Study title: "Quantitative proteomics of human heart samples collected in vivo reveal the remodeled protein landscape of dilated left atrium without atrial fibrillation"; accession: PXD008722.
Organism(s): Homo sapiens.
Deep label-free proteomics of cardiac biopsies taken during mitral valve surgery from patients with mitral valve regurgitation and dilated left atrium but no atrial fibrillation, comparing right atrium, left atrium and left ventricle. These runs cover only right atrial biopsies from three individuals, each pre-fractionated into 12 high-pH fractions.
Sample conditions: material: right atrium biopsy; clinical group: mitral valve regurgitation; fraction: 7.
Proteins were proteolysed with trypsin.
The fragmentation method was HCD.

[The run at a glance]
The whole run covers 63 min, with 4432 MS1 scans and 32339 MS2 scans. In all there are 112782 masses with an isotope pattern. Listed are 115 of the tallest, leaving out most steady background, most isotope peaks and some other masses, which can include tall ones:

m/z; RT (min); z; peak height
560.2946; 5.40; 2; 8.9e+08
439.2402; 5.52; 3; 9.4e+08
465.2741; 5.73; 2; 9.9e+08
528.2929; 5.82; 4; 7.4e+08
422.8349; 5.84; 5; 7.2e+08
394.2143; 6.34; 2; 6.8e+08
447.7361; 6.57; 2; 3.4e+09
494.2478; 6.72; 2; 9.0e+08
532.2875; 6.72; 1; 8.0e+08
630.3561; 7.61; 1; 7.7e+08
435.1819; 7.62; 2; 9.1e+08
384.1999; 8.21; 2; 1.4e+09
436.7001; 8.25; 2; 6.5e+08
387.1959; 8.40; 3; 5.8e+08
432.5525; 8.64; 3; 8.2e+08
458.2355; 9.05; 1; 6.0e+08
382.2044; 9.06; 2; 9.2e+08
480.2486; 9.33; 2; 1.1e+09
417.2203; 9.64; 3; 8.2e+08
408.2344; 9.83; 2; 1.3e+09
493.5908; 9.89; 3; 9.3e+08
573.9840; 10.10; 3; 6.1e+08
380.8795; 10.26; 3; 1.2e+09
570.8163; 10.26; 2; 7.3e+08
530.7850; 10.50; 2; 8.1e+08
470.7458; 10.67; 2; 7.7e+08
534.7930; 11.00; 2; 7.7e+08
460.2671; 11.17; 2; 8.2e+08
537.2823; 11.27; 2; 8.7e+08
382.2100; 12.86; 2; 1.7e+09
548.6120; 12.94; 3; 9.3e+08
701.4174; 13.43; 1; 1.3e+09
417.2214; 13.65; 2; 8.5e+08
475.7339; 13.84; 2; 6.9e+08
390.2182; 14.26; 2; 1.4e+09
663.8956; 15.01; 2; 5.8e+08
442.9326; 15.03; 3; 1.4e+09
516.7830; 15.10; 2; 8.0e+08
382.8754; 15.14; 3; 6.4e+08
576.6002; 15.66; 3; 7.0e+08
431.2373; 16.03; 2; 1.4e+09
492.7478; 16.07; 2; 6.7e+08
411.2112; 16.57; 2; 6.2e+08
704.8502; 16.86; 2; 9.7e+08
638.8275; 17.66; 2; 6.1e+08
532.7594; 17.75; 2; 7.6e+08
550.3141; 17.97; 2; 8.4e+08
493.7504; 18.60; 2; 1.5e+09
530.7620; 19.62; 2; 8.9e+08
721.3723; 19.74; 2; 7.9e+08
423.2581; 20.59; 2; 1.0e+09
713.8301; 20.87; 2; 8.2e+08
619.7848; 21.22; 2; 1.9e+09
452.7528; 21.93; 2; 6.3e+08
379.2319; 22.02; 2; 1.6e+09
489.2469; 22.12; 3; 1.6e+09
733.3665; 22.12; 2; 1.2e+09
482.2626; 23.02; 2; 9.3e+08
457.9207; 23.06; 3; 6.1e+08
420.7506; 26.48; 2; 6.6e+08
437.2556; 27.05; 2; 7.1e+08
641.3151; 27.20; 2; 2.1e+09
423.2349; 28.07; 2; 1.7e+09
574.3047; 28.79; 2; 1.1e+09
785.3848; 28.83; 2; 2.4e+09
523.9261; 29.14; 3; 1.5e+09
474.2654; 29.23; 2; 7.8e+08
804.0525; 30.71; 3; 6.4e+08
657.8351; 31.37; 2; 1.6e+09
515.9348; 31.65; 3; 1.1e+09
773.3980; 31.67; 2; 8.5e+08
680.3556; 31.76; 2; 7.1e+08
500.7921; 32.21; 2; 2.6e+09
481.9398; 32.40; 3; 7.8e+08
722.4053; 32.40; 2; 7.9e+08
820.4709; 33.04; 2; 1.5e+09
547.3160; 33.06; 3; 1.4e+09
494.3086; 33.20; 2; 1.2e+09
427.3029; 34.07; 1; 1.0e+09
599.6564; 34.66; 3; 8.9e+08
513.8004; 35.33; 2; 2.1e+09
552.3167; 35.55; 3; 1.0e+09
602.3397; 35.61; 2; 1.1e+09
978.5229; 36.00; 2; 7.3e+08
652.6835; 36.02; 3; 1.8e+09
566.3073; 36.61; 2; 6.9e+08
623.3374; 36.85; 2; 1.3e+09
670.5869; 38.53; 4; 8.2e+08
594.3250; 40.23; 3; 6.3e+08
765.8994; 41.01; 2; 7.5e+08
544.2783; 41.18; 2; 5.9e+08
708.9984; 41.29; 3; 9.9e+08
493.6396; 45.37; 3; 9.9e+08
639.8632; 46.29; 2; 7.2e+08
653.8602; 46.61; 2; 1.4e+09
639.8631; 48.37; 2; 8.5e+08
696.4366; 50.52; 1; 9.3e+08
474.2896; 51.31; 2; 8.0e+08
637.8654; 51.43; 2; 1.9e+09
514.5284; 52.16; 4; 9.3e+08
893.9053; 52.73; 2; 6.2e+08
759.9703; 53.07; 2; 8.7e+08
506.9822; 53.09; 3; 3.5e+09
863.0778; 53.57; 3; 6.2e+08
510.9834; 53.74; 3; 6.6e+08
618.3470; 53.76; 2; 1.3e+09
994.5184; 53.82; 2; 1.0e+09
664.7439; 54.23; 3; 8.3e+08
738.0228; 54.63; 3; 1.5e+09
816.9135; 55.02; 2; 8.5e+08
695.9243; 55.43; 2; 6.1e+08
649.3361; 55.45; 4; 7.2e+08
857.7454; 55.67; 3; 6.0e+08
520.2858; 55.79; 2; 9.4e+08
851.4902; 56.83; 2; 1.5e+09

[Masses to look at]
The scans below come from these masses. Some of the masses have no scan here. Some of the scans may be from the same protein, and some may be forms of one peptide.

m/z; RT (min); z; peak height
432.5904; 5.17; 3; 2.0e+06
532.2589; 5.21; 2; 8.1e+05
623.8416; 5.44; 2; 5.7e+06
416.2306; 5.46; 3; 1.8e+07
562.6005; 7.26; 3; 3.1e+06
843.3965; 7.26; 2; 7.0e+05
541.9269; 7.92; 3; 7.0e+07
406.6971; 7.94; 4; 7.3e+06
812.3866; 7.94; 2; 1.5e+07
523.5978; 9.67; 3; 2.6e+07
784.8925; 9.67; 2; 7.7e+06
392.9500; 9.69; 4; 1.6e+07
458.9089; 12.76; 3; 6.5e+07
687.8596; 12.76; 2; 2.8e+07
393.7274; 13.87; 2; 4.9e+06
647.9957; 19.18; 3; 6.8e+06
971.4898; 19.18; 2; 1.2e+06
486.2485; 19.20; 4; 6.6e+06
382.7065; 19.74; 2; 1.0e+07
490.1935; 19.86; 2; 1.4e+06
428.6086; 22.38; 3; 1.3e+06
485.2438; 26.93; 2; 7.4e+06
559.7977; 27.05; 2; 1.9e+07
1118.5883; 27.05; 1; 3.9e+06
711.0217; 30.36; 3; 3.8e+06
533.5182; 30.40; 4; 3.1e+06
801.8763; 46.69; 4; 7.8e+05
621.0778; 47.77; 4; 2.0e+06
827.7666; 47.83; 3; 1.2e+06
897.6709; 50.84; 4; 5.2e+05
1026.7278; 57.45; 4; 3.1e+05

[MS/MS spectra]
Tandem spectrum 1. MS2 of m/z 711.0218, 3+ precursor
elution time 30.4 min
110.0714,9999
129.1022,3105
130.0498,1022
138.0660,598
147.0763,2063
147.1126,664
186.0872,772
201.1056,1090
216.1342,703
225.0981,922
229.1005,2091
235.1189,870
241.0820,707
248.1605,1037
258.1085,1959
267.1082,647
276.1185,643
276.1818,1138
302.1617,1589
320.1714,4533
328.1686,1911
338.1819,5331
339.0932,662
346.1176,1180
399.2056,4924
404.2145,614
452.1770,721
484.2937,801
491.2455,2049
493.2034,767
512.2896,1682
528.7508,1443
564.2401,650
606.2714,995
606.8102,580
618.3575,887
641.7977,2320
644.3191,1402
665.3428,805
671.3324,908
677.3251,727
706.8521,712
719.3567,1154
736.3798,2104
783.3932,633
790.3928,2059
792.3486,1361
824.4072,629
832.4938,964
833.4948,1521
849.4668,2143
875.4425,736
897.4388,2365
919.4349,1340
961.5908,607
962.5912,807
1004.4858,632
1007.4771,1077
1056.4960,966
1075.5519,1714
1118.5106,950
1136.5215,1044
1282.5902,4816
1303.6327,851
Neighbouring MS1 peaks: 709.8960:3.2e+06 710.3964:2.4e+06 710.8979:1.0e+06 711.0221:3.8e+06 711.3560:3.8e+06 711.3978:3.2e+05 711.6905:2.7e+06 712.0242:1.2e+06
Candidate peptides:
- LSHPMVAIPEHEALDSKEQ (99%)
Protein: Muscular LMNA-interacting protein (MLIP, Q5VWP3)
Matched peaks:
110.0714,H immonium
338.1819,b_3
399.2056,PMVA internal
1282.5902,y_11
320.1714,b_3-H2O
897.4388,y_16(2+)
641.7977,y_11(2+)
849.4668,b_8
736.3798,b_7
229.1005,PM internal
147.0763,y_1
790.3928,y_7
491.2455,y_4
258.1085,y_2-H2O
328.1686,PMV internal
1075.5519,b_10
512.2896,PMVAI internal
528.7508,y_9(2+)
644.3191,y_17(3+)
919.4349,y_8
719.3567,y_6
201.1056,PM-CO internal
130.0498,y_1-NH3
606.2714,y_5
1056.4960,y_9
225.0981,SH internal
671.3324,b_12(2+)
235.1189,HP internal
665.3428,b_6
493.2034,PEHE internal
677.3251,PEHEAL internal
706.8521,b_13(2+)
216.1342,SK internal
564.2401,PEHEA internal
267.1082,EH internal
276.1185,y_2
783.3932,y_14(2+)
404.2145,y_3
606.8102,b_11(2+)

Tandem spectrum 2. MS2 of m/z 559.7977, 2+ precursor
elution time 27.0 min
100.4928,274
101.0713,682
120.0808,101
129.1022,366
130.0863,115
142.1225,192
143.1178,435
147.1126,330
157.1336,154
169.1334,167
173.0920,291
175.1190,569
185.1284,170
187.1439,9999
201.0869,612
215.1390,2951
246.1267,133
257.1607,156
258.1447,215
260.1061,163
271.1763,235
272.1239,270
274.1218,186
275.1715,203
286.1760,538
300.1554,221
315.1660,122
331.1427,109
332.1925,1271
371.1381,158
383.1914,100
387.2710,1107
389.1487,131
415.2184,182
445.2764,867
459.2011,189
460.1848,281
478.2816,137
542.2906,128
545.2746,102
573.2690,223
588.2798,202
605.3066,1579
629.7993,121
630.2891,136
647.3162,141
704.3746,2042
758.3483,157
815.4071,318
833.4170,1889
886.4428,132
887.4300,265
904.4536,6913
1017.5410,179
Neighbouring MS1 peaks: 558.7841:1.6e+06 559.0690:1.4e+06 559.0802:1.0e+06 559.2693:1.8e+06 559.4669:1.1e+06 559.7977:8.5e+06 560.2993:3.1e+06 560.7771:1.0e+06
Candidate peptides:
- TLAEVC[Carbamidomethyl]LGQK (99%)
Protein: Desmoglein-2 (DSG2, Q14126)
Matched peaks:
187.1439,a_2
904.4536,y_8
215.1390,b_2
704.3746,y_6
833.4170,y_7
605.3066,y_5
332.1925,y_3
445.2764,y_4
101.0713,Q immonium
201.0869,AE internal
286.1760,b_3
129.1022,y_1-H2O
147.1126,y_1
815.4071,y_7-H2O
173.0920,AE-CO internal
460.1848,AEVC[Carbamidomethyl] internal
887.4300,y_8-NH3
300.1554,AEV internal
258.1447,y_2-NH3
275.1715,y_2
588.2798,y_5-NH3
459.2011,C[Carbamidomethyl]LGQ internal
274.1218,C[Carbamidomethyl]L internal
415.2184,b_4
1017.5410,y_9
185.1284,LA internal
260.1061,VC[Carbamidomethyl] internal
371.1381,EVC[Carbamidomethyl]-H2O internal
257.1607,y_2-H2O
157.1336,LA-CO internal
246.1267,C[Carbamidomethyl]L-CO internal
886.4428,y_8-H2O
389.1487,EVC[Carbamidomethyl] internal
315.1660,y_3-NH3
130.0863,y_1-NH3
331.1427,C[Carbamidomethyl]LG internal

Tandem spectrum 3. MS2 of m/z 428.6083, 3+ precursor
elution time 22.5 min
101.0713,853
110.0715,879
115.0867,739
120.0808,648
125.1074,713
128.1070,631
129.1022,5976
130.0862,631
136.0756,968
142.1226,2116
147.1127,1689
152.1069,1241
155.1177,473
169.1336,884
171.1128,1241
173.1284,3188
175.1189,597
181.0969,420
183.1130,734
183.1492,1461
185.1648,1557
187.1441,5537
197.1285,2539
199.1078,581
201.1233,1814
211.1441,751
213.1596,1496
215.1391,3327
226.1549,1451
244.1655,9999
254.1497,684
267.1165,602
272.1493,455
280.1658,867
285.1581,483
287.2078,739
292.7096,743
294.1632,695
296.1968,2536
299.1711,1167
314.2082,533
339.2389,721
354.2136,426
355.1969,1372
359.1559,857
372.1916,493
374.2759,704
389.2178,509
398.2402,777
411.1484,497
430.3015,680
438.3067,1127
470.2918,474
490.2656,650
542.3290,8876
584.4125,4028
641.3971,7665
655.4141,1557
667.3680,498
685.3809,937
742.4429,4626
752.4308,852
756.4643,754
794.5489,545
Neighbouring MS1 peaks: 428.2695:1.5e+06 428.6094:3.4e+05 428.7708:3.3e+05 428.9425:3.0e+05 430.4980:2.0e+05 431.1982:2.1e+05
Candidate peptides:
- YKPTPIPIKVK (90%)
Protein: Desmoglein-2 (DSG2, Q14126)
Matched peaks:
129.1022,y_1-H2O
584.4125,y_5
147.1127,y_1
136.0756,Y immonium
292.7096,y_5(2+)
374.2759,y_3
294.1632,b_5(2+)
490.2656,b_4
130.0862,y_1-NH3
794.5489,y_7
389.2178,b_3
372.1916,b_3-NH3
285.1581,b_5-H2O(2+)

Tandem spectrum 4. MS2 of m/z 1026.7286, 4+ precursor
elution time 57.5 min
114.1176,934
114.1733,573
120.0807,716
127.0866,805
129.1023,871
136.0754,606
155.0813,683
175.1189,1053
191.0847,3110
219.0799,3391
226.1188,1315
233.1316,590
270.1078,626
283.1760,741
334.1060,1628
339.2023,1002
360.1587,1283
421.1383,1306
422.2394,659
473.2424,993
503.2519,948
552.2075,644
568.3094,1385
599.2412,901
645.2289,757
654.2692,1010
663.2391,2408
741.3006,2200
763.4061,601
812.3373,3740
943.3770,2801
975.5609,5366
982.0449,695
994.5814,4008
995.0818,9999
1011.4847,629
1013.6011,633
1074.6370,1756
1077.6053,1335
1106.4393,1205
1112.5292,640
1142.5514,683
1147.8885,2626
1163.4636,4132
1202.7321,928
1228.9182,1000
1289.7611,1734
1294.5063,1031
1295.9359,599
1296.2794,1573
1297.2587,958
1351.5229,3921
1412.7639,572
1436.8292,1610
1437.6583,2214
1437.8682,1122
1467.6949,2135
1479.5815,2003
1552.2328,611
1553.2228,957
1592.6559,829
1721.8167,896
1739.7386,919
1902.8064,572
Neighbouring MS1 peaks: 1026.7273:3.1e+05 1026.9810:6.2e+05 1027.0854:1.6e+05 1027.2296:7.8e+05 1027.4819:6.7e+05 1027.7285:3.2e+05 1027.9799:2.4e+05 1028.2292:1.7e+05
Candidate peptides:
- M[Oxidation]ADSGGQPQLTQPGKLTEAFKYFLQGMGYMASSC[Carbamidomethyl]MTR (99%)
Protein: Protein NDRG2 (NDRG2, Q9UN36)
Matched peaks:
1163.4636,y_10
1351.5229,y_12
812.3373,y_7
219.0799,b_2
191.0847,a_2
943.3770,y_8
1147.8885,y_30(3+)
663.2391,b_7
741.3006,y_6
1479.5815,y_13
334.1060,b_3
1296.2794,y_35(3+) iso1
568.3094,PQLTQ internal
226.1188,QP internal
421.1383,b_4
1106.4393,y_9
175.1189,y_1
1294.5063,y_11
654.2692,y_5
339.2023,PQL internal
1739.7386,y_15
599.2412,b_7-CH4SO
1592.6559,y_14
645.2289,b_7-H2O
283.1760,PGK internal
120.0807,F immonium
155.0813,b_2-CH4SO
270.1078,b_3-CH4SO
1552.2328,y_27(2+)
136.0754,Y immonium
1295.9359,y_35(3+)
1902.8064,y_16
Likely interfering peptide: M[Oxidation]ILELFSKVPSLVGSFIR/2 at m/z 1026.59, with b_4 503.2519, b_6 763.4061, y_9 975.5609, b_9 1077.6053, y_12 1289.7611, y_13 1436.8292

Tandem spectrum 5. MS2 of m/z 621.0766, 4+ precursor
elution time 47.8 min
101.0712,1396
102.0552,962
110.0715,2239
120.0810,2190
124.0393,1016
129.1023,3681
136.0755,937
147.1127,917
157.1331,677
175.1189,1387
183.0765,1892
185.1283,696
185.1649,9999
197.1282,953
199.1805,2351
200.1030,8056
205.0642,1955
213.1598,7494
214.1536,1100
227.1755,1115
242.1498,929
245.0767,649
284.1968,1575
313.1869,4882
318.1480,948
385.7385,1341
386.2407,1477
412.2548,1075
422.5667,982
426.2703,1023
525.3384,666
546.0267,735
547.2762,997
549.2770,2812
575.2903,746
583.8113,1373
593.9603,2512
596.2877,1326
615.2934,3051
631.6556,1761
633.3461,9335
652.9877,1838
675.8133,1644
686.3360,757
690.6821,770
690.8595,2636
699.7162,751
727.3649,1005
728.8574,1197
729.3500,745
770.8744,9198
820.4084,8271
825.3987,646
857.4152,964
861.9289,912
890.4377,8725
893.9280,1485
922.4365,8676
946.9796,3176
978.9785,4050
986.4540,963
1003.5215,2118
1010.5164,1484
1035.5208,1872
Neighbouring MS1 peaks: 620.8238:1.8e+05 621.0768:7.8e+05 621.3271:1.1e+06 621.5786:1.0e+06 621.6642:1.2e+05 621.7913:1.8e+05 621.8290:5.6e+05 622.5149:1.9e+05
Candidate peptides:
- VLAQLLGM[Oxidation]VC[Carbamidomethyl]DVRPQVHPNYR (99%)
Protein: V-type proton ATPase subunit G 2 (ATP6V1G2, O95670)
Matched peaks:
185.1649,a_2
633.3461,y_10(2+)
770.8744,y_12(2+)
890.4377,y_15-CH4SO(2+)
922.4365,y_15(2+)
820.4084,y_13(2+)
200.1030,AQ internal
213.1598,b_2
313.1869,LAQ internal
978.9785,y_16(2+)
946.9796,y_16-CH4SO(2+)
615.2934,y_15(3+)
549.2770,y_4
690.8595,y_11(2+)
199.1805,LL-CO internal
110.0715,H immonium
1003.5215,y_17-CH4SO(2+)
205.0642,GM[Oxidation] internal
1035.5208,y_17(2+)
652.9877,y_16(3+)
284.1968,b_3
893.9280,y_14(2+)
1010.5164,y_8
101.0712,Q immonium
175.1189,y_1
583.8113,y_9(2+)
596.2877,y_14(3+)
227.1755,LL internal
214.1536,QL-CO internal
412.2548,b_4
426.2703,LAQL internal
547.2762,y_13(3+)
422.5667,y_10(3+)
318.1480,LGM[Oxidation] internal
136.0755,Y immonium
242.1498,QL internal
861.9289,y_14-CH4SO(2+)
690.6821,y_17(3+)
686.3360,y_5
185.1283,LA internal
157.1331,LA-CO internal
525.3384,b_5

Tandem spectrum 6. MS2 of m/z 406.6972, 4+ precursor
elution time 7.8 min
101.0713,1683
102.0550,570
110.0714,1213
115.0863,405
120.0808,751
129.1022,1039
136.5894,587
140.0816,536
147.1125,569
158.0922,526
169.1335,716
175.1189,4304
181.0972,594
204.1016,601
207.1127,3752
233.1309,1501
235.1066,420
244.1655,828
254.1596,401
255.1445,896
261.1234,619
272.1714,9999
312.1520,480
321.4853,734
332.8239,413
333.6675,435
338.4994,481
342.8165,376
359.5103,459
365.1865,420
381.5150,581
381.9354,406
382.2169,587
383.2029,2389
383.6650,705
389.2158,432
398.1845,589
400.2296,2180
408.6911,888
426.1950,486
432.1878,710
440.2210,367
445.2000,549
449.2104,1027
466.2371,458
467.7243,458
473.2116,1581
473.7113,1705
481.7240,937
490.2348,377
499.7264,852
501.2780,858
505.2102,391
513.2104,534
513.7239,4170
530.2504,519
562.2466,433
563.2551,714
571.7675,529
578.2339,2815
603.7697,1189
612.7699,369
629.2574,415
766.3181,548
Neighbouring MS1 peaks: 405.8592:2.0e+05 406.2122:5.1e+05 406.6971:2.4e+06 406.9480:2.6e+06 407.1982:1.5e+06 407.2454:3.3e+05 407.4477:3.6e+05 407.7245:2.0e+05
Candidate peptides:
- M[Oxidation]LHDNRNEPTQPR (99%)
Protein: PDZ and LIM domain protein 3 (PDLIM3, Q53GG5)
Matched peaks:
272.1714,y_2
175.1189,y_1
513.7239,b_8(2+)
383.2029,y_3-NH3
400.2296,y_3
101.0713,Q immonium
233.1309,a_2
110.0714,H immonium
603.7697,b_10-H2O(2+)
449.2104,b_4-CH4SO
255.1445,y_2-NH3
501.2780,y_4
563.2551,b_5-CH4SO
383.6650,b_6-NH3(2+)
261.1234,b_2
398.1845,b_3
136.5894,y_2(2+)
382.2169,y_3-H2O
102.0550,E immonium
513.2104,b_4
158.0922,y_1-NH3
562.2466,b_9(2+)
254.1596,y_2-H2O
505.2102,b_8-NH3(2+)
342.8165,b_8(3+)
612.7699,b_10(2+)

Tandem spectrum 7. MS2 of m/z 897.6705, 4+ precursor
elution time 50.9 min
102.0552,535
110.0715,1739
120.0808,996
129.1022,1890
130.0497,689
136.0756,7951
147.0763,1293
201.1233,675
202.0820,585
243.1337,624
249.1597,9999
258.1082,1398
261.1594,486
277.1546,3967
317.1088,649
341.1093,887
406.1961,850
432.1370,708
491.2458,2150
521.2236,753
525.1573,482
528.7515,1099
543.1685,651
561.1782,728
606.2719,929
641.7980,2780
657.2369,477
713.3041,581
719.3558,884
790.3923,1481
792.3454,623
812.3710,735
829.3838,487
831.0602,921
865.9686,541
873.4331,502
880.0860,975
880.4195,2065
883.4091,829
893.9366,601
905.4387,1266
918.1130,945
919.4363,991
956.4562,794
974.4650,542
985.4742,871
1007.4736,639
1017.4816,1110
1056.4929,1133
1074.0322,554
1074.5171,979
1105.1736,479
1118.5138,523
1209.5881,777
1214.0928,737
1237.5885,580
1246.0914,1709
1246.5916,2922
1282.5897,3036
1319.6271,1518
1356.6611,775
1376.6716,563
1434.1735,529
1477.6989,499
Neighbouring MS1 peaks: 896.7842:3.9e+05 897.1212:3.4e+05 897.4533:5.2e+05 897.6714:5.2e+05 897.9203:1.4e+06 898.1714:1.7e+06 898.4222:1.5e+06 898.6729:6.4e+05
Relative to scan 1, this peptide measures about 1456.61 Da heavier. Recurring here: that scan's y_5, y_6, y_7, y_8, y_9, y_9(2+), y_11 and y_11(2+).
Candidate peptides:
- YLEDNSDLFSEQLSHPM[Oxidation]VAIPEHEALDSKEQ (99%)
Protein: a variant or close relative of Muscular LMNA-interacting protein (MLIP, Q5VWP3)
Matched peaks:
249.1597,a_2
136.0756,Y immonium
277.1546,b_2
1282.5897,y_11
1246.5916,y_22(2+) iso1
641.7980,y_11(2+)
491.2458,y_4
880.4195,y_23(3+) iso1
110.0715,H immonium
1246.0914,y_22(2+)
1319.6271,y_23(2+)
790.3923,y_7
258.1082,y_2-H2O
147.0763,y_1
905.4387,y_16(2+)
1056.4929,y_9
1017.4816,y_18(2+)
528.7515,y_9(2+)
120.0808,F immonium
919.4363,y_8
880.0860,y_23(3+)
606.2719,y_5
831.0602,y_22(3+)
719.3558,y_6
406.1961,b_3
521.2236,b_4
1214.0928,y_22-CH4SO(2+)
432.1370,DNSD internal
130.0497,y_1-NH3
201.1233,LS internal
317.1088,DNS internal
243.1337,LE internal
202.0820,NS internal
1237.5885,y_22-NH3(2+)
1074.0322,y_19(2+)
102.0552,E immonium
873.4331,y_16-CH4SO(2+)
261.1594,LF internal

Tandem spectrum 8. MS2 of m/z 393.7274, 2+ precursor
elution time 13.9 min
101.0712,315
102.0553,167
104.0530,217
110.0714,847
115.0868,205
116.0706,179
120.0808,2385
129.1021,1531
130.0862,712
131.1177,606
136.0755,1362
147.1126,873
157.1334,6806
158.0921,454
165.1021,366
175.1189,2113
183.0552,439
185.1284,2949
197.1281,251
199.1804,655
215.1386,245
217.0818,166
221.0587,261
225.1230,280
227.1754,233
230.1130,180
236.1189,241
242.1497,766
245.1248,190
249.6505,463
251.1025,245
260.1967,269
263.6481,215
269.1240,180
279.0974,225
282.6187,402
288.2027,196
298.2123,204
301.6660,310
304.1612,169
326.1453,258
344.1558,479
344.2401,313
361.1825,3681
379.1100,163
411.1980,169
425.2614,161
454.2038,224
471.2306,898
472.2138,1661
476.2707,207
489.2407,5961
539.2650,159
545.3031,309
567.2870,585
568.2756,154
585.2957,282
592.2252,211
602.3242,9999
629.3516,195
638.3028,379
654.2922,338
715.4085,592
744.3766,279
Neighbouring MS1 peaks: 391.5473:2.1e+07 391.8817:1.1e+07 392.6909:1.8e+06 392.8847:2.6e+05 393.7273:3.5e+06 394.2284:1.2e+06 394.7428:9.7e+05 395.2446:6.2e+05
Candidate peptides:
- ALLQGER (99%)
Protein: Pleckstrin homology-like domain family B member 1 (PHLDB1, Q86UU1)
Matched peaks:
602.3242,y_5
157.1334,a_2
489.2407,y_4
361.1825,y_3
185.1284,b_2
175.1189,y_1
472.2138,y_4-NH3
471.2306,y_4-H2O
242.1497,LQ internal
199.1804,LL-CO internal
715.4085,y_6
344.1558,y_3-NH3
158.0921,y_1-NH3
101.0712,Q immonium
301.6660,y_5(2+)
585.2957,y_5-NH3
236.1189,y_4-H2O(2+)
227.1754,LL internal
298.2123,b_3
245.1248,y_4(2+)
304.1612,y_2
102.0553,E immonium

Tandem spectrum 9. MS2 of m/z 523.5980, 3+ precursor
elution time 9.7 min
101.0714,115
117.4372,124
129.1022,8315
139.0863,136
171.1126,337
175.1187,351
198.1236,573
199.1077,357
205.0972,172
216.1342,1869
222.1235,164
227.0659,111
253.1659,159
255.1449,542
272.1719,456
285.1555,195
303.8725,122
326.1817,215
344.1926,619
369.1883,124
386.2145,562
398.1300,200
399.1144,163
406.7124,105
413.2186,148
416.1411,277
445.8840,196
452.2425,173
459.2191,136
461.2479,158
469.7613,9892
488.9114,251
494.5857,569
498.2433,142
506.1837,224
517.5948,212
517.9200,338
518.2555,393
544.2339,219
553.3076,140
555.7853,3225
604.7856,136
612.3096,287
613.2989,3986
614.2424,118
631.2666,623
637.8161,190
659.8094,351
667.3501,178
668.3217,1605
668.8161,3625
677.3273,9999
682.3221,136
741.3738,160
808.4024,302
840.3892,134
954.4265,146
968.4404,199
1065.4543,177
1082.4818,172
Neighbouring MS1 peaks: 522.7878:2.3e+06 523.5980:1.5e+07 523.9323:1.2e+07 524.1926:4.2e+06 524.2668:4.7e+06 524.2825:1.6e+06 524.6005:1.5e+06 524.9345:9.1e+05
Candidate peptides:
- SKQDGDLRGPENPR (99%)
Protein: Muscular LMNA-interacting protein (MLIP, Q5VWP3)
Matched peaks:
677.3273,y_12(2+)
469.7613,y_8(2+)
613.2989,y_11(2+)
668.8161,y_12-NH3(2+)
555.7853,y_10(2+)
216.1342,b_2
668.3217,y_12-H2O(2+)
631.2666,b_6
344.1926,b_3
198.1236,b_2-H2O
494.5857,y_13(3+)
386.2145,y_3
255.1449,y_2-NH3
272.1719,y_2
518.2555,prec-NH3(3+) iso1
199.1077,b_2-NH3
175.1187,y_1
517.9200,prec-NH3(3+)
808.4024,y_7-NH3
612.3096,y_5
416.1411,QDGD internal
326.1817,b_3-H2O
517.5948,prec-H2O(3+)
741.3738,y_13(2+)
461.2479,y_8-NH3(2+)
413.2186,y_7(2+)
604.7856,y_11-NH3(2+)
459.2191,b_4
369.1883,y_3-NH3
614.2424,b_6-NH3
101.0714,Q immonium

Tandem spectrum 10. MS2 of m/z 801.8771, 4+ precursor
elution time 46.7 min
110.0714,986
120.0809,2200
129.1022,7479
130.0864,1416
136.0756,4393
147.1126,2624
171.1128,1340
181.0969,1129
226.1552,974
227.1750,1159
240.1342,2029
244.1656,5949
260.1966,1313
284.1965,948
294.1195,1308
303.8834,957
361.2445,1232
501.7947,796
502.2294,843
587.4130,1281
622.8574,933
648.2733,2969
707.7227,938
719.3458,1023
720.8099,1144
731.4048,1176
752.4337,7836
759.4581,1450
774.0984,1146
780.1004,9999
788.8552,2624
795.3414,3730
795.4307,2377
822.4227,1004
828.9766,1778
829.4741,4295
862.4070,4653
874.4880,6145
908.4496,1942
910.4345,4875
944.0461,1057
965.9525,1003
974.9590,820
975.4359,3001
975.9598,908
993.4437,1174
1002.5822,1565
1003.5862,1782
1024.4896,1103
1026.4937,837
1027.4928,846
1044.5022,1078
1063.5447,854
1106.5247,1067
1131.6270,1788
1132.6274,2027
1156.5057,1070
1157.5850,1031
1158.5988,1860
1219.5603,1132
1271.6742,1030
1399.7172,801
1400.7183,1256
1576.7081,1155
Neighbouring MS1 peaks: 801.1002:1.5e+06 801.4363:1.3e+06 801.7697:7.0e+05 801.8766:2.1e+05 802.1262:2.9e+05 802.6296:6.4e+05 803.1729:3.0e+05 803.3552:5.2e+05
Candidate peptides: no reliable match

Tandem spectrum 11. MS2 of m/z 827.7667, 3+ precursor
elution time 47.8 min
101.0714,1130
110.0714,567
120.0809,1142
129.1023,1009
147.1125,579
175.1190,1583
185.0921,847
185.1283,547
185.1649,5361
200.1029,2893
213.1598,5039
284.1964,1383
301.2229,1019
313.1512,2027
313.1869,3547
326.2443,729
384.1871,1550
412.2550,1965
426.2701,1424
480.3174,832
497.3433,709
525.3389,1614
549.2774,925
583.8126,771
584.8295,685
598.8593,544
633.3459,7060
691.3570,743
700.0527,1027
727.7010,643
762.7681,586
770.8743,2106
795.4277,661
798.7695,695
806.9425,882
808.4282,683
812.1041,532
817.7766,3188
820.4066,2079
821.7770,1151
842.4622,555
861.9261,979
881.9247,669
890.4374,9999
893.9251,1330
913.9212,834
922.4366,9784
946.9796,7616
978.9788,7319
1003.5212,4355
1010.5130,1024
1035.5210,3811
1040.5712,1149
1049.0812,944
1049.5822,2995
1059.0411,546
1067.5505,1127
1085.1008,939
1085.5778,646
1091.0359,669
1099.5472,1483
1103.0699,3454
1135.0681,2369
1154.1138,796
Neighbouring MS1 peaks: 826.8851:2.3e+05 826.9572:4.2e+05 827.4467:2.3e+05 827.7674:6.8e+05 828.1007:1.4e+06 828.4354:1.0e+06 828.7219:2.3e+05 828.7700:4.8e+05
The same neutral mass as scan 5, in a different charge state and at about the same time. The peaks in common include scan 5's y_9(2+), y_10(2+), y_12(2+), y_13(2+), y_14(2+), y_15(2+), y_16(2+) and y_17(2+).
Candidate peptides:
- VLAQLLGM[Oxidation]VC[Carbamidomethyl]DVRPQVHPNYR (99%)
Protein: V-type proton ATPase subunit G 2 (ATP6V1G2, O95670)
Matched peaks:
890.4374,y_15-CH4SO(2+)
922.4366,y_15(2+)
946.9796,y_16-CH4SO(2+)
978.9788,y_16(2+)
633.3459,y_10(2+)
185.1649,a_2
213.1598,b_2
1003.5212,y_17-CH4SO(2+)
1035.5210,y_17(2+)
313.1869,LAQ internal
1103.0699,y_19-CH4SO(2+)
200.1029,AQ internal
1135.0681,y_19(2+)
770.8743,y_12(2+)
820.4066,y_13(2+)
412.2550,b_4
525.3389,b_5
175.1190,y_1
1099.5472,y_18(2+)
426.2701,LAQL internal
284.1964,b_3
893.9251,y_14(2+)
101.0714,Q immonium
1067.5505,y_18-CH4SO(2+)
1010.5130,y_8
861.9261,y_14-CH4SO(2+)
549.2774,y_4
913.9212,y_15-NH3(2+)
583.8126,y_9(2+)
497.3433,a_5
1091.0359,y_18-NH3(2+)
110.0714,H immonium
185.1283,LA internal

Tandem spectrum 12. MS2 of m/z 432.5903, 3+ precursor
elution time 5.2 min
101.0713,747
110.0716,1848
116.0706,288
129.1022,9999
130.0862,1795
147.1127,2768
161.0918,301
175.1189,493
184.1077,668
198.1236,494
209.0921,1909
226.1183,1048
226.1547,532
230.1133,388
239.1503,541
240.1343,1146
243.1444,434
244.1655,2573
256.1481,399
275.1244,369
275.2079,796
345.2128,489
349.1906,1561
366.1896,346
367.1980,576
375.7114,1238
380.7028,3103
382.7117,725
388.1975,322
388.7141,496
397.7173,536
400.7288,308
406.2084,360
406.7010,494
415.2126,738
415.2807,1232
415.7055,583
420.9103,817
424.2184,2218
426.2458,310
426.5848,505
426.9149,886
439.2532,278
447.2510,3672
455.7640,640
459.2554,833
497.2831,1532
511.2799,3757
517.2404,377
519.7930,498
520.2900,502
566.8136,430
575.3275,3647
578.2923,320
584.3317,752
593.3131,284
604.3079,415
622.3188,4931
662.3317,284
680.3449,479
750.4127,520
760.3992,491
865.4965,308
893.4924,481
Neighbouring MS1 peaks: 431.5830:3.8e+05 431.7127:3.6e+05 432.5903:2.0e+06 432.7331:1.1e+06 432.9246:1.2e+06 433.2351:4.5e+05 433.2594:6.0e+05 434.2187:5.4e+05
Candidate peptides:
- RRPEASPVQKK (99%)
Protein: MAP7 domain-containing protein 1 (MAP7D1, Q3KQU3)
Matched peaks:
129.1022,y_1-H2O
511.2799,b_9(2+)
447.2510,b_8(2+)
575.3275,b_10(2+)
147.1127,y_1
130.0862,y_1-NH3
349.1906,b_6(2+)
426.9149,prec-NH3(3+)
275.2079,y_2
101.0713,Q immonium
397.7173,b_7(2+)
426.5848,prec-H2O(3+)
388.7141,b_7-H2O(2+)
893.4924,b_8
680.3449,b_6-NH3
566.8136,b_10-NH3(2+)
865.4965,a_8
593.3131,b_5-NH3
Likely interfering peptide: NKYNTPK/2 at m/z 432.73, with b_2 243.1444, y_2 244.1655, y_3 345.2128, b_3 406.2084, y_4 459.2554, y_5 622.3188, y_6 750.4127

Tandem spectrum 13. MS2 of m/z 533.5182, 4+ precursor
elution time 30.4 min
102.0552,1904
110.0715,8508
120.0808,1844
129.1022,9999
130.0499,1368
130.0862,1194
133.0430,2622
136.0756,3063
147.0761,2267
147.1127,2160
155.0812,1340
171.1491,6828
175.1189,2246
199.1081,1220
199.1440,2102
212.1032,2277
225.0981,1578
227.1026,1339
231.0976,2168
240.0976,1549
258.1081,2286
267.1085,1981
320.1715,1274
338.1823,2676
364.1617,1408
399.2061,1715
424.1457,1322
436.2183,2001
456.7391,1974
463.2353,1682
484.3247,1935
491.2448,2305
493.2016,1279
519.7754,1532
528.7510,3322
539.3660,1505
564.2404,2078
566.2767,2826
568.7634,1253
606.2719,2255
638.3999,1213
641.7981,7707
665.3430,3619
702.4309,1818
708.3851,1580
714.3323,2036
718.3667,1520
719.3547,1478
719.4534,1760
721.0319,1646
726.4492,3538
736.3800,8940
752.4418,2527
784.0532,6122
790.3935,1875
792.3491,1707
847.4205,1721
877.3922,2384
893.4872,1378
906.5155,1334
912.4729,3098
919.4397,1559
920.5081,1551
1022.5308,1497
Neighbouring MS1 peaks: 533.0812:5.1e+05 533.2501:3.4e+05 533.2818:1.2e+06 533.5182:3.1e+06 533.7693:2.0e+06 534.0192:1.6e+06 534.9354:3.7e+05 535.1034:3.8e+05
The same neutral mass as scan 1, in a different charge state and at about the same time. Recurring here: scan 1's y_1, y_4, y_5, y_6, y_7, y_8, y_9(2+) and y_11(2+).
Candidate peptides:
- LSHPMVAIPEHEALDSKEQ (99%)
Protein: Muscular LMNA-interacting protein (MLIP, Q5VWP3)
Matched peaks:
736.3800,b_7
110.0715,H immonium
641.7981,y_11(2+)
665.3430,b_6
528.7510,y_9(2+)
566.2767,b_5
338.1823,b_3
491.2448,y_4
258.1081,y_2-H2O
147.0761,y_1
606.2719,y_5
564.2404,PEHEA internal
102.0552,E immonium
790.3935,y_7
399.2061,PMVA internal
708.3851,a_7
919.4397,y_8
718.3667,b_7-H2O
719.3547,y_6
364.1617,PEH internal
130.0499,y_1-NH3
493.2016,PEHE internal
320.1715,b_3-H2O

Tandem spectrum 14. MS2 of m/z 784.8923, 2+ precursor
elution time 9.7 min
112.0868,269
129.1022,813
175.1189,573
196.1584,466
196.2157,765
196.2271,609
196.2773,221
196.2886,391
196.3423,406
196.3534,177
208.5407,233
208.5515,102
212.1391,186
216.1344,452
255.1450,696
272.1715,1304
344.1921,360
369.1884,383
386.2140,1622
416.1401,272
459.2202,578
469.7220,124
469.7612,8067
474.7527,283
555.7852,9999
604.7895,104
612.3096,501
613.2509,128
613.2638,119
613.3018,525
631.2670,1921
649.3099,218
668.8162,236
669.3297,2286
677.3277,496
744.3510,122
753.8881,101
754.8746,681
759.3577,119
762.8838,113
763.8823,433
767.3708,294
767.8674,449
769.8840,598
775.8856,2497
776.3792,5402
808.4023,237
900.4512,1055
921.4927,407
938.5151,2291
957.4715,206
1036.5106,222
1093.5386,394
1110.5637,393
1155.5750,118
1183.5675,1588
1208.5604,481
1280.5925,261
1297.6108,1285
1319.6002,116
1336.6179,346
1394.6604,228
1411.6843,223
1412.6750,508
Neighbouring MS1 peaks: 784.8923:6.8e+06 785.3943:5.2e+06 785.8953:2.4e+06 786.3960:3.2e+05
Same neutral mass as scan 9, in a different charge state and at about the same time. Recurring here: scan 9's y_1, y_2, y_3, y_5, y_8(2+), y_10(2+), y_11(2+) and y_12(2+).
Candidate peptides:
- SKQDGDLRGPENPR (99%)
Protein: Muscular LMNA-interacting protein (MLIP, Q5VWP3)
Matched peaks:
555.7852,y_10(2+)
469.7612,y_8(2+)
776.3792,prec-NH3(2+)
775.8856,prec-H2O(2+)
938.5151,y_8
669.3297,y_6
631.2670,b_6
386.2140,y_3
1183.5675,b_11
272.1715,y_2
1297.6108,b_12
900.4512,b_8
255.1450,y_2-NH3
459.2202,b_4
175.1189,y_1
613.3018,y_11(2+)
612.3096,y_5
677.3277,y_12(2+)
1208.5604,y_11-NH3
216.1344,b_2
921.4927,y_8-NH3
1093.5386,y_10-NH3
1110.5637,y_10
369.1884,y_3-NH3
344.1921,b_3
1336.6179,y_12-NH3
416.1401,QDGD internal
112.0868,R-NH3 immonium
1280.5925,b_12-NH3
808.4023,y_7-NH3
668.8162,y_12-NH3(2+)
1394.6604,b_13
1036.5106,b_10-H2O
649.3099,b_12(2+)
957.4715,b_9
744.3510,b_7
1155.5750,a_11
604.7895,y_11-NH3(2+)

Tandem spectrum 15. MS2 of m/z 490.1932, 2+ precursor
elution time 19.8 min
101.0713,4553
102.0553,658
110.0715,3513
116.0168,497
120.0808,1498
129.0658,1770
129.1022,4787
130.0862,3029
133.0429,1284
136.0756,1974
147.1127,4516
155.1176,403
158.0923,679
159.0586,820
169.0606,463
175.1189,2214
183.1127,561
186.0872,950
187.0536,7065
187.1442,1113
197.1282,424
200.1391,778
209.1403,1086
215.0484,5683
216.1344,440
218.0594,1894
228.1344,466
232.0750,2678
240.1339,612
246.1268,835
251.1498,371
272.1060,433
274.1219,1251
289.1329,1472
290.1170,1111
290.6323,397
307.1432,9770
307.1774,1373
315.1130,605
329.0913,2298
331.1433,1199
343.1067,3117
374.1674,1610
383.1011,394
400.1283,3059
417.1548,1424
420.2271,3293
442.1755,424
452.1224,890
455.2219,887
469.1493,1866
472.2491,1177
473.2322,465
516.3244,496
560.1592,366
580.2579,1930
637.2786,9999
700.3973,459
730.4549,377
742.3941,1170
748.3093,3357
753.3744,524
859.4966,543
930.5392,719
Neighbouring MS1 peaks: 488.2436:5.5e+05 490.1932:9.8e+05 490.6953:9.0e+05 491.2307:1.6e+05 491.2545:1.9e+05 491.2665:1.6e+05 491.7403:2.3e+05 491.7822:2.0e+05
Candidate peptides: unassigned

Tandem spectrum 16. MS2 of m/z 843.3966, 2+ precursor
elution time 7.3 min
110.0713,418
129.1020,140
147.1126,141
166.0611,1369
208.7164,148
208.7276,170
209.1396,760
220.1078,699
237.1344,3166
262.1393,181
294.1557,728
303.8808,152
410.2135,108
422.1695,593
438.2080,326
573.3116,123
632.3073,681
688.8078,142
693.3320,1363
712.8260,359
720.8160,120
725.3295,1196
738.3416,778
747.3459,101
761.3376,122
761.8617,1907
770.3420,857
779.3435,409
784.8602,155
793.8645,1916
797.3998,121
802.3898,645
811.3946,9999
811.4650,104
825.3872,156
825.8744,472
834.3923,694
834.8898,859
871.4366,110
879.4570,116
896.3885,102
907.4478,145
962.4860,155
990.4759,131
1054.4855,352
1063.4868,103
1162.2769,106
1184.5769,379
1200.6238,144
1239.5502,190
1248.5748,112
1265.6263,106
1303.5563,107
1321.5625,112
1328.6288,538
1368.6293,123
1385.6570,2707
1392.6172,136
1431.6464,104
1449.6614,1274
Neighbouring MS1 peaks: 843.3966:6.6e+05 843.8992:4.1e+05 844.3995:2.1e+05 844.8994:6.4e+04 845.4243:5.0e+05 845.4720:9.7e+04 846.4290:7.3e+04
Candidate peptides:
- VHGGSGGAQRM[Oxidation]PLC[Carbamidomethyl]DK (99%)
Protein: PDZ and LIM domain protein 3 (PDLIM3, Q53GG5)
Matched peaks:
811.3946,prec-CH4SO(2+)
237.1344,b_2
1385.6570,y_14-CH4SO
793.8645,y_15(2+)
761.8617,y_15-CH4SO(2+)
693.3320,y_14-CH4SO(2+)
1449.6614,y_14
725.3295,y_14(2+)
834.8898,prec-NH3(2+)
770.3420,b_15(2+)
209.1396,a_2
294.1557,b_3
834.3923,prec-H2O(2+)
632.3073,y_5
422.1695,y_3
1328.6288,y_13-CH4SO
110.0713,H immonium
779.3435,y_6
1184.5769,y_11-CH4SO
712.8260,b_14(2+)
1054.4855,b_11
438.2080,b_5
262.1393,y_2
784.8602,y_15-H2O(2+)
907.4478,b_10
1200.6238,b_13-CH4SO
147.1126,y_1
129.1020,y_1-H2O
1392.6172,y_13
761.3376,y_6-H2O
879.4570,a_10
1248.5748,y_11
410.2135,a_5
1431.6464,y_14-H2O
1063.4868,y_8

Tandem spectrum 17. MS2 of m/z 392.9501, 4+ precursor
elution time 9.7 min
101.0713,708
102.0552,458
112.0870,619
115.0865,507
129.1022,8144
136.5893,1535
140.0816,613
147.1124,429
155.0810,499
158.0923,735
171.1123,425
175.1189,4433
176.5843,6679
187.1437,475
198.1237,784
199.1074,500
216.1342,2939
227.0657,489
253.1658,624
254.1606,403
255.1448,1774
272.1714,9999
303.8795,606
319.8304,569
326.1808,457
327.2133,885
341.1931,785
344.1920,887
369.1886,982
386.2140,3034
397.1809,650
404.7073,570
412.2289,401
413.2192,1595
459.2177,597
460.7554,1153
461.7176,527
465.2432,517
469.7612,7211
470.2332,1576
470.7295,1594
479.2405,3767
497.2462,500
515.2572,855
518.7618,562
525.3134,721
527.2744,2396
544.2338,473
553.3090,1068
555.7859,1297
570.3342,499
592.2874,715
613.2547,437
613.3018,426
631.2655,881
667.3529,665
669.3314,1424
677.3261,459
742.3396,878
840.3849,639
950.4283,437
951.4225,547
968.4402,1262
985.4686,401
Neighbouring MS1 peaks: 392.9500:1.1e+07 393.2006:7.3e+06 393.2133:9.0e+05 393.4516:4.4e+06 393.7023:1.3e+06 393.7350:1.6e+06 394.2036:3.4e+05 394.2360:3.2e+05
The same neutral mass as scan 9, at another charge and at about the same time. Recurring here: scan 9's y_1, y_2, y_3, y_7(2+), y_8(2+), y_10(2+), y_11(2+) and y_12(2+).
Candidate peptides:
- SKQDGDLRGPENPR (98%)
Protein: Muscular LMNA-interacting protein (MLIP, Q5VWP3)
Matched peaks:
272.1714,y_2
469.7612,y_8(2+)
175.1189,y_1
479.2405,b_9(2+)
386.2140,y_3
216.1342,b_2
527.2744,y_9(2+)
255.1448,y_2-NH3
413.2192,y_7(2+)
470.7295,b_9-NH3(2+)
470.2332,b_9-H2O(2+)
136.5893,y_2(2+)
669.3314,y_6
555.7859,y_10(2+)
460.7554,y_8-H2O(2+)
369.1886,y_3-NH3
344.1920,b_3
327.2133,LRG internal
631.2655,b_6
515.2572,y_4
198.1237,b_2-H2O
158.0923,y_1-NH3
592.2874,b_11(2+)
101.0713,Q immonium
112.0870,R-NH3 immonium
459.2177,b_4
404.7073,y_7-NH3(2+)
319.8304,b_9(3+)
518.7618,b_10-H2O(2+)
199.1074,b_2-NH3
497.2462,y_4-H2O
155.0810,GP internal
677.3261,y_12(2+)
102.0552,E immonium
326.1808,b_3-H2O
613.2547,b_6-H2O
613.3018,y_11(2+)
254.1606,y_2-H2O

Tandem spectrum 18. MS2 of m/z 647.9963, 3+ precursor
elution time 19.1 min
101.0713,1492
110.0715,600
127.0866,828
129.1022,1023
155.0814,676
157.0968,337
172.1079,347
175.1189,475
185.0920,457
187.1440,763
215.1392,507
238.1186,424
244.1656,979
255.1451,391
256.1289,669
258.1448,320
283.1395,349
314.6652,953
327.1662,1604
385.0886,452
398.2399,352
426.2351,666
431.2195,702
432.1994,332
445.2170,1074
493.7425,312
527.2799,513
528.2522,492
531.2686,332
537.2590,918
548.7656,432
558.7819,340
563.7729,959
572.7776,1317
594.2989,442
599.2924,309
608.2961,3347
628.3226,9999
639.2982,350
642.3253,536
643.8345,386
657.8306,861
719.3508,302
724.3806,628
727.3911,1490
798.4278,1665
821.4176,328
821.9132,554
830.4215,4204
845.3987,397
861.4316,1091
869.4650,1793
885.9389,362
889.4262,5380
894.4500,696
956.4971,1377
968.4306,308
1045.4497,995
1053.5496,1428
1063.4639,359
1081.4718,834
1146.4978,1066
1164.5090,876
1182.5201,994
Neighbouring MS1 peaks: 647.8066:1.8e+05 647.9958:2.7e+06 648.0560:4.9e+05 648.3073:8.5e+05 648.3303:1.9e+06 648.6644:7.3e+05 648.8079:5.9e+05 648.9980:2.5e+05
Candidate peptides:
- GPQPDRTHPSAAVPVC[Carbamidomethyl]PR (99%)
Protein: MAP7 domain-containing protein 1 (MAP7D1, Q3KQU3)
Matched peaks:
628.3226,y_5
889.4262,b_8
830.4215,y_15(2+)
608.2961,b_12(2+)
869.4650,y_8
798.4278,y_7
327.1662,PSAA internal
101.0713,Q immonium
727.3911,y_6
1053.5496,y_10
956.4971,y_9
572.7776,b_11(2+)
861.4316,a_8
445.2170,b_8(2+)
563.7729,b_11-H2O(2+)
314.6652,y_5(2+)
537.2590,b_10(2+)
657.8306,b_13(2+)
127.0866,a_2
894.4500,y_16(2+)
155.0814,b_2
256.1289,PSA internal
426.2351,PSAAV internal
724.3806,y_13(2+)
110.0715,H immonium
821.9132,y_15-NH3(2+)
642.3253,prec-NH3(3+)
527.2799,y_10(2+)
528.2522,b_10-H2O(2+)
175.1189,y_1
185.0920,PS internal
594.2989,PQPDR internal
238.1186,PSA-H2O internal
255.1451,a_3
885.9389,y_16-NH3(2+)
283.1395,b_3
157.0968,PS-CO internal
531.2686,y_4
432.1994,y_3
821.4176,y_15-H2O(2+)
493.7425,b_9(2+)
599.2924,b_12-H2O(2+)

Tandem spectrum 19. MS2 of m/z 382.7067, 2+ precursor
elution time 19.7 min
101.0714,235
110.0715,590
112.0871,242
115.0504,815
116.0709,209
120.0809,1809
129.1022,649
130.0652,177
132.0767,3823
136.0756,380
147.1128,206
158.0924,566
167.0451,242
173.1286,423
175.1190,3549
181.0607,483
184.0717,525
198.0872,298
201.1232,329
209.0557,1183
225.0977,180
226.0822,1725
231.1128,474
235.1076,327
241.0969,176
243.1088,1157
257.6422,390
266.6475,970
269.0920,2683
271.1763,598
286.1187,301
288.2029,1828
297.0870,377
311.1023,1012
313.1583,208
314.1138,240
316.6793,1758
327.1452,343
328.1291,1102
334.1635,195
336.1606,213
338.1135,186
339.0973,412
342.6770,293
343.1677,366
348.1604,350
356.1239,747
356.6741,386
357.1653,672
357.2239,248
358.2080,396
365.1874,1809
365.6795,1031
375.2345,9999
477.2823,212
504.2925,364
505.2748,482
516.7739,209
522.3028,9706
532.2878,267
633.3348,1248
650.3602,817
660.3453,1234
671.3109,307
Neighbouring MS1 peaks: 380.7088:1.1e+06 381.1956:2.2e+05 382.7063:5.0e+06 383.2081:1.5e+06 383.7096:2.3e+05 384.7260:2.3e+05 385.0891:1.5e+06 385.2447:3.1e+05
Candidate peptides: no confident match

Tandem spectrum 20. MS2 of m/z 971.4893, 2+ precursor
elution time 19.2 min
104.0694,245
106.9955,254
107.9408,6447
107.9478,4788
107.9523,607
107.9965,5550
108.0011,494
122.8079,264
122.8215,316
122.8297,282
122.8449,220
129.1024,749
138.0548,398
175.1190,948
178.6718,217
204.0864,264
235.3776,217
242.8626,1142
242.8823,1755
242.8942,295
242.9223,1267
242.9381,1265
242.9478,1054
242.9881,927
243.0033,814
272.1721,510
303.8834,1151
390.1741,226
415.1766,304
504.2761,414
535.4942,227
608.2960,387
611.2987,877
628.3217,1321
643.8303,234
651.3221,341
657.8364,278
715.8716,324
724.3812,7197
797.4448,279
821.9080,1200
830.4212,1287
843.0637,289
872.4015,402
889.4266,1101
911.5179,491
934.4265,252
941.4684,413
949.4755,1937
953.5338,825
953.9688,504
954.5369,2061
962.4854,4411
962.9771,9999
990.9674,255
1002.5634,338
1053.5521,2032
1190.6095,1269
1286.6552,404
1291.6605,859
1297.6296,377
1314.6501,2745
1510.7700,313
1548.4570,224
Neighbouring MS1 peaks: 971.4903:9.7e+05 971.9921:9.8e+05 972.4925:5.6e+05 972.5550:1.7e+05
The same neutral mass as scan 18, in a different charge state and at about the same time. Shared peaks include scan 18's b_8, b_12(2+), b_13(2+), y_1, y_5, y_10, y_13(2+) and y_15(2+).
Candidate peptides:
- GPQPDRTHPSAAVPVC[Carbamidomethyl]PR (99%)
Protein: MAP7 domain-containing protein 1 (MAP7D1, Q3KQU3)
Matched peaks:
962.9771,prec-NH3(2+)
724.3812,y_13(2+)
962.4854,prec-H2O(2+)
1314.6501,b_13
1053.5521,y_10
628.3217,y_5
830.4212,y_15(2+)
1190.6095,y_11
821.9080,y_15-NH3(2+)
889.4266,b_8
175.1190,y_1
611.2987,y_5-NH3
1291.6605,y_12
272.1721,y_2
1286.6552,a_13
872.4015,b_8-NH3
608.2960,b_12(2+)
1297.6296,b_13-NH3
651.3221,b_6
715.8716,y_13-NH3(2+)
1510.7700,b_15
415.1766,y_3-NH3
657.8364,b_13(2+)

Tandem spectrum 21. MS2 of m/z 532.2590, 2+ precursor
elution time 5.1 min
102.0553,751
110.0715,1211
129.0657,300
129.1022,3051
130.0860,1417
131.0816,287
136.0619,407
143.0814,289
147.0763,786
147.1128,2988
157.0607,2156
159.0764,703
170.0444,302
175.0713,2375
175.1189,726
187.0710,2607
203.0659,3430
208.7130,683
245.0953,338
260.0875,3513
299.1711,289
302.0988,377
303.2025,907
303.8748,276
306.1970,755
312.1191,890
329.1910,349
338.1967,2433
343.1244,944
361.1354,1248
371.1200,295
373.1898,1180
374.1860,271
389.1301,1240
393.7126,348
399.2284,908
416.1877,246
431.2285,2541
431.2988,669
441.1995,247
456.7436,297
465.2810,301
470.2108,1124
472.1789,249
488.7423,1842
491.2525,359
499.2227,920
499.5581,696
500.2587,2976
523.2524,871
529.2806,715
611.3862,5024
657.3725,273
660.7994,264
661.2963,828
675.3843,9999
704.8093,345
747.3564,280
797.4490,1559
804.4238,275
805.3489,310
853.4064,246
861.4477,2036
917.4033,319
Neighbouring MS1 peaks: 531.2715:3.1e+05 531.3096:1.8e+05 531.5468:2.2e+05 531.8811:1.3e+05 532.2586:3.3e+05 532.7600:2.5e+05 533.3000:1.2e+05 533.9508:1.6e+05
Candidate peptides:
- SDGEPM[Oxidation]KGVK (99%)
Protein: BOS complex subunit NOMO1 (NOMO1, Q15155) (or a close relative)
Matched peaks:
675.3843,y_6
611.3862,y_6-CH4SO
260.0875,b_3
203.0659,b_2
129.1022,y_1-H2O
147.1128,y_1
500.2587,prec-CH4SO(2+)
187.0710,GE internal
431.2285,y_8(2+)
338.1967,y_6(2+)
175.0713,a_2
861.4477,y_8
488.7423,y_9(2+)
797.4490,y_8-CH4SO
130.0860,y_1-NH3
361.1354,a_4
389.1301,b_4
373.1898,PM[Oxidation]K internal
399.2284,y_8-CH4SO(2+)
303.2025,y_3
523.2524,prec-H2O(2+)
306.1970,y_6-CH4SO(2+)
102.0553,E immonium
529.2806,PM[Oxidation]KGV internal
159.0764,GE-CO internal
431.2988,y_4
302.0988,DGE internal
393.7126,y_7-H2O(2+)
245.0953,PM[Oxidation] internal
917.4033,b_9
456.7436,y_9-CH4SO(2+)
371.1200,b_4-H2O
804.4238,y_7
853.4064,b_9-CH4SO

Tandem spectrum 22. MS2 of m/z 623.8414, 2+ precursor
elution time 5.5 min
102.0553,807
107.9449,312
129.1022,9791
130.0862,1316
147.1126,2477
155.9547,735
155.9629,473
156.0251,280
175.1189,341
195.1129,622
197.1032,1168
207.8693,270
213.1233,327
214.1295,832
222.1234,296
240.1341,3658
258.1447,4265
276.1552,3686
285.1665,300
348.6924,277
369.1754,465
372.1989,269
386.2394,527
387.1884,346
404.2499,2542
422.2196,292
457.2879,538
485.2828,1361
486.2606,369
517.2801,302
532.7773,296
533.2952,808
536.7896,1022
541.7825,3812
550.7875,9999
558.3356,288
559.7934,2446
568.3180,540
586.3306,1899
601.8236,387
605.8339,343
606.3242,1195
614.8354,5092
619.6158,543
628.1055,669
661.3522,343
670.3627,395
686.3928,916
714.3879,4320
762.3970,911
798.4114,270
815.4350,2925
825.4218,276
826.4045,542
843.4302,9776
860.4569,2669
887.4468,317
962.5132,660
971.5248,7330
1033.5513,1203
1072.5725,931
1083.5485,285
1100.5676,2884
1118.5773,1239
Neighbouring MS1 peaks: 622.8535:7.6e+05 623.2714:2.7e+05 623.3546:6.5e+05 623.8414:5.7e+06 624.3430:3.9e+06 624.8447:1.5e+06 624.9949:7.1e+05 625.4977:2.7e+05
Candidate peptides:
- GRASLTQEKEK (99%)
Protein: NADP-dependent malic enzyme (ME1, P48163)
Matched peaks:
550.7875,b_10(2+)
129.1022,y_1-H2O
843.4302,b_8
971.5248,b_9
614.8354,prec-H2O(2+)
714.3879,b_7
258.1447,y_2-H2O
541.7825,b_10-H2O(2+)
276.1552,y_2
815.4350,a_8
1100.5676,b_10
404.2499,y_3
147.1126,y_1
586.3306,b_6
485.2828,b_5
130.0862,y_1-NH3
1033.5513,y_9
197.1032,b_2-NH3
1072.5725,a_10
686.3928,a_7
762.3970,y_6
214.1295,b_2
533.2952,y_4
102.0553,E immonium
962.5132,y_8
826.4045,b_8-NH3
568.3180,b_6-H2O
457.2879,a_5
386.2394,y_3-H2O
369.1754,EKE-H2O internal
387.1884,EKE internal
661.3522,y_5
517.2801,y_9(2+)
285.1665,b_3
422.2196,b_8(2+)
558.3356,a_6
1083.5485,b_10-NH3
348.6924,b_7-H2O(2+)
825.4218,b_8-H2O
372.1989,b_4

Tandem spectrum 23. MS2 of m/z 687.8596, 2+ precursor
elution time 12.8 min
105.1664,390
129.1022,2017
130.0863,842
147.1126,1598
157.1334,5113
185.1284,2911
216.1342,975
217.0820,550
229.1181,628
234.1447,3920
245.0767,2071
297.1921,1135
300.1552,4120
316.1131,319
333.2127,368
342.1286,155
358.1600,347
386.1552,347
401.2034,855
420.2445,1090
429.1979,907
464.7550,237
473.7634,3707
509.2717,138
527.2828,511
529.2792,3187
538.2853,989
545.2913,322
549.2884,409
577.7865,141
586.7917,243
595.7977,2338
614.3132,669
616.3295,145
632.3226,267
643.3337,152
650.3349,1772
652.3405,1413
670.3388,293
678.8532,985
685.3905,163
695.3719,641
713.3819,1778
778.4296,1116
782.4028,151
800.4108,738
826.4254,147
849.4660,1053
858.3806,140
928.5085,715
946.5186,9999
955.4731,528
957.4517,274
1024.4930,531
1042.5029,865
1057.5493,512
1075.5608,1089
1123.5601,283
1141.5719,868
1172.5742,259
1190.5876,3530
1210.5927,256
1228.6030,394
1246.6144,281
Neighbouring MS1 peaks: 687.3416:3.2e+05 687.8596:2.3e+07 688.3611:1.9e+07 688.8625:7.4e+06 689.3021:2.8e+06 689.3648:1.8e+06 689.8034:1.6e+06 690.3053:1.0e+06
Candidate peptides:
- ALDEPAKTESVSK (99%)
Protein: Muscular LMNA-interacting protein (MLIP, Q5VWP3)
Matched peaks:
946.5186,y_9
157.1334,a_2
300.1552,b_3
234.1447,y_2
473.7634,y_9(2+)
1190.5876,y_11
529.2792,y_10-H2O(2+)
185.1284,b_2
595.7977,y_11(2+)
245.0767,DE internal
129.1022,y_1-H2O
650.3349,y_6
147.1126,y_1
652.3405,y_12(2+)
297.1921,PAK internal
778.4296,y_7
420.2445,y_4
1075.5608,y_10
849.4660,y_8
538.2853,y_10(2+)
678.8532,prec-H2O(2+)
216.1342,y_2-H2O
429.1979,b_4
1141.5719,b_11
1042.5029,b_10
401.2034,a_4
130.0863,y_1-NH3
928.5085,y_9-H2O
614.3132,PAKTES internal
229.1181,LD internal
217.0820,ES internal
1024.4930,b_10-H2O
955.4731,b_9
1057.5493,y_10-H2O
527.2828,PAKTE internal
549.2884,y_5
1228.6030,b_12
333.2127,y_3
358.1600,LDE internal
1123.5601,b_11-H2O
632.3226,y_6-H2O
1172.5742,y_11-H2O
1210.5927,b_12-H2O
586.7917,y_11-H2O(2+)
464.7550,y_9-H2O(2+)
342.1286,DEP internal
643.3337,y_12-H2O(2+)
826.4254,b_8

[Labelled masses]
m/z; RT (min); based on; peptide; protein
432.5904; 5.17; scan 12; RRPEASPVQKK; MAP7D1
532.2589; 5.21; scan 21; SDGEPM[Oxidation]KGVK; NOMO1 (or a close relative)
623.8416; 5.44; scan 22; GRASLTQEKEK; ME1
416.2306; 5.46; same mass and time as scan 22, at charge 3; GRASLTQEKEK; ME1
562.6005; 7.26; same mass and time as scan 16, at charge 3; VHGGSGGAQRM[Oxidation]PLC[Carbamidomethyl]DK; PDLIM3
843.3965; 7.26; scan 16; VHGGSGGAQRM[Oxidation]PLC[Carbamidomethyl]DK; PDLIM3
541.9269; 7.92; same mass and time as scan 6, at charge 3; M[Oxidation]LHDNRNEPTQPR; PDLIM3
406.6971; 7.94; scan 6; M[Oxidation]LHDNRNEPTQPR; PDLIM3
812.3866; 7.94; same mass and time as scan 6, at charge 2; M[Oxidation]LHDNRNEPTQPR; PDLIM3
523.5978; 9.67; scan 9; SKQDGDLRGPENPR; MLIP
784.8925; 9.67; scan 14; SKQDGDLRGPENPR; MLIP
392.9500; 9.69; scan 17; SKQDGDLRGPENPR; MLIP
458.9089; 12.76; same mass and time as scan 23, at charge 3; ALDEPAKTESVSK; MLIP
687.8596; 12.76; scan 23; ALDEPAKTESVSK; MLIP
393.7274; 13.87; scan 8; ALLQGER; PHLDB1
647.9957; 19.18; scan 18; GPQPDRTHPSAAVPVC[Carbamidomethyl]PR; MAP7D1
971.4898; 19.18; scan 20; GPQPDRTHPSAAVPVC[Carbamidomethyl]PR; MAP7D1
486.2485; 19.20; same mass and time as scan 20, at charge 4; GPQPDRTHPSAAVPVC[Carbamidomethyl]PR; MAP7D1
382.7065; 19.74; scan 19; unknown; -
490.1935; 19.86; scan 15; unknown; -
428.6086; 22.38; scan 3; YKPTPIPIKVK; DSG2
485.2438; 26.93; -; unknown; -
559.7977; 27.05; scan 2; TLAEVC[Carbamidomethyl]LGQK; DSG2
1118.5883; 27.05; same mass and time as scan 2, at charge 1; TLAEVC[Carbamidomethyl]LGQK; DSG2
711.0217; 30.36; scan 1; LSHPMVAIPEHEALDSKEQ; MLIP
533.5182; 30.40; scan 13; LSHPMVAIPEHEALDSKEQ; MLIP
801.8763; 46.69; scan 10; unknown; -
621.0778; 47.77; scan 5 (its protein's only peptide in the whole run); VLAQLLGM[Oxidation]VC[Carbamidomethyl]DVRPQVHPNYR; ATP6V1G2 (rests on one peptide)
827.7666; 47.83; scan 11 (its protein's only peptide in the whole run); VLAQLLGM[Oxidation]VC[Carbamidomethyl]DVRPQVHPNYR; ATP6V1G2 (rests on one peptide)
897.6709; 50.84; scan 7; YLEDNSDLFSEQLSHPM[Oxidation]VAIPEHEALDSKEQ; a variant or close relative of MLIP
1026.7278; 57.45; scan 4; M[Oxidation]ADSGGQPQLTQPGKLTEAFKYFLQGMGYMASSC[Carbamidomethyl]MTR; NDRG2

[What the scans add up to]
- Scans 1, 7, 9, 13, 14, 17 and 23: 4 peptides of Muscular LMNA-interacting protein (MLIP, Q5VWP3) or of its close relatives.
- Scans 2 and 3: 2 peptides of Desmoglein-2 (DSG2, Q14126). These scans cover residues 368-378 and 835-844 of its 1118 residues.
- Scans 6 and 16: 2 peptides of PDZ and LIM domain protein 3 (PDLIM3, Q53GG5). These scans cover residues 236-248 and 281-296 of its 364 residues.
- Scans 12, 18 and 20: 2 peptides of MAP7 domain-containing protein 1 (MAP7D1, Q3KQU3). These scans cover residues 346-363 and 405-415 of its 841 residues.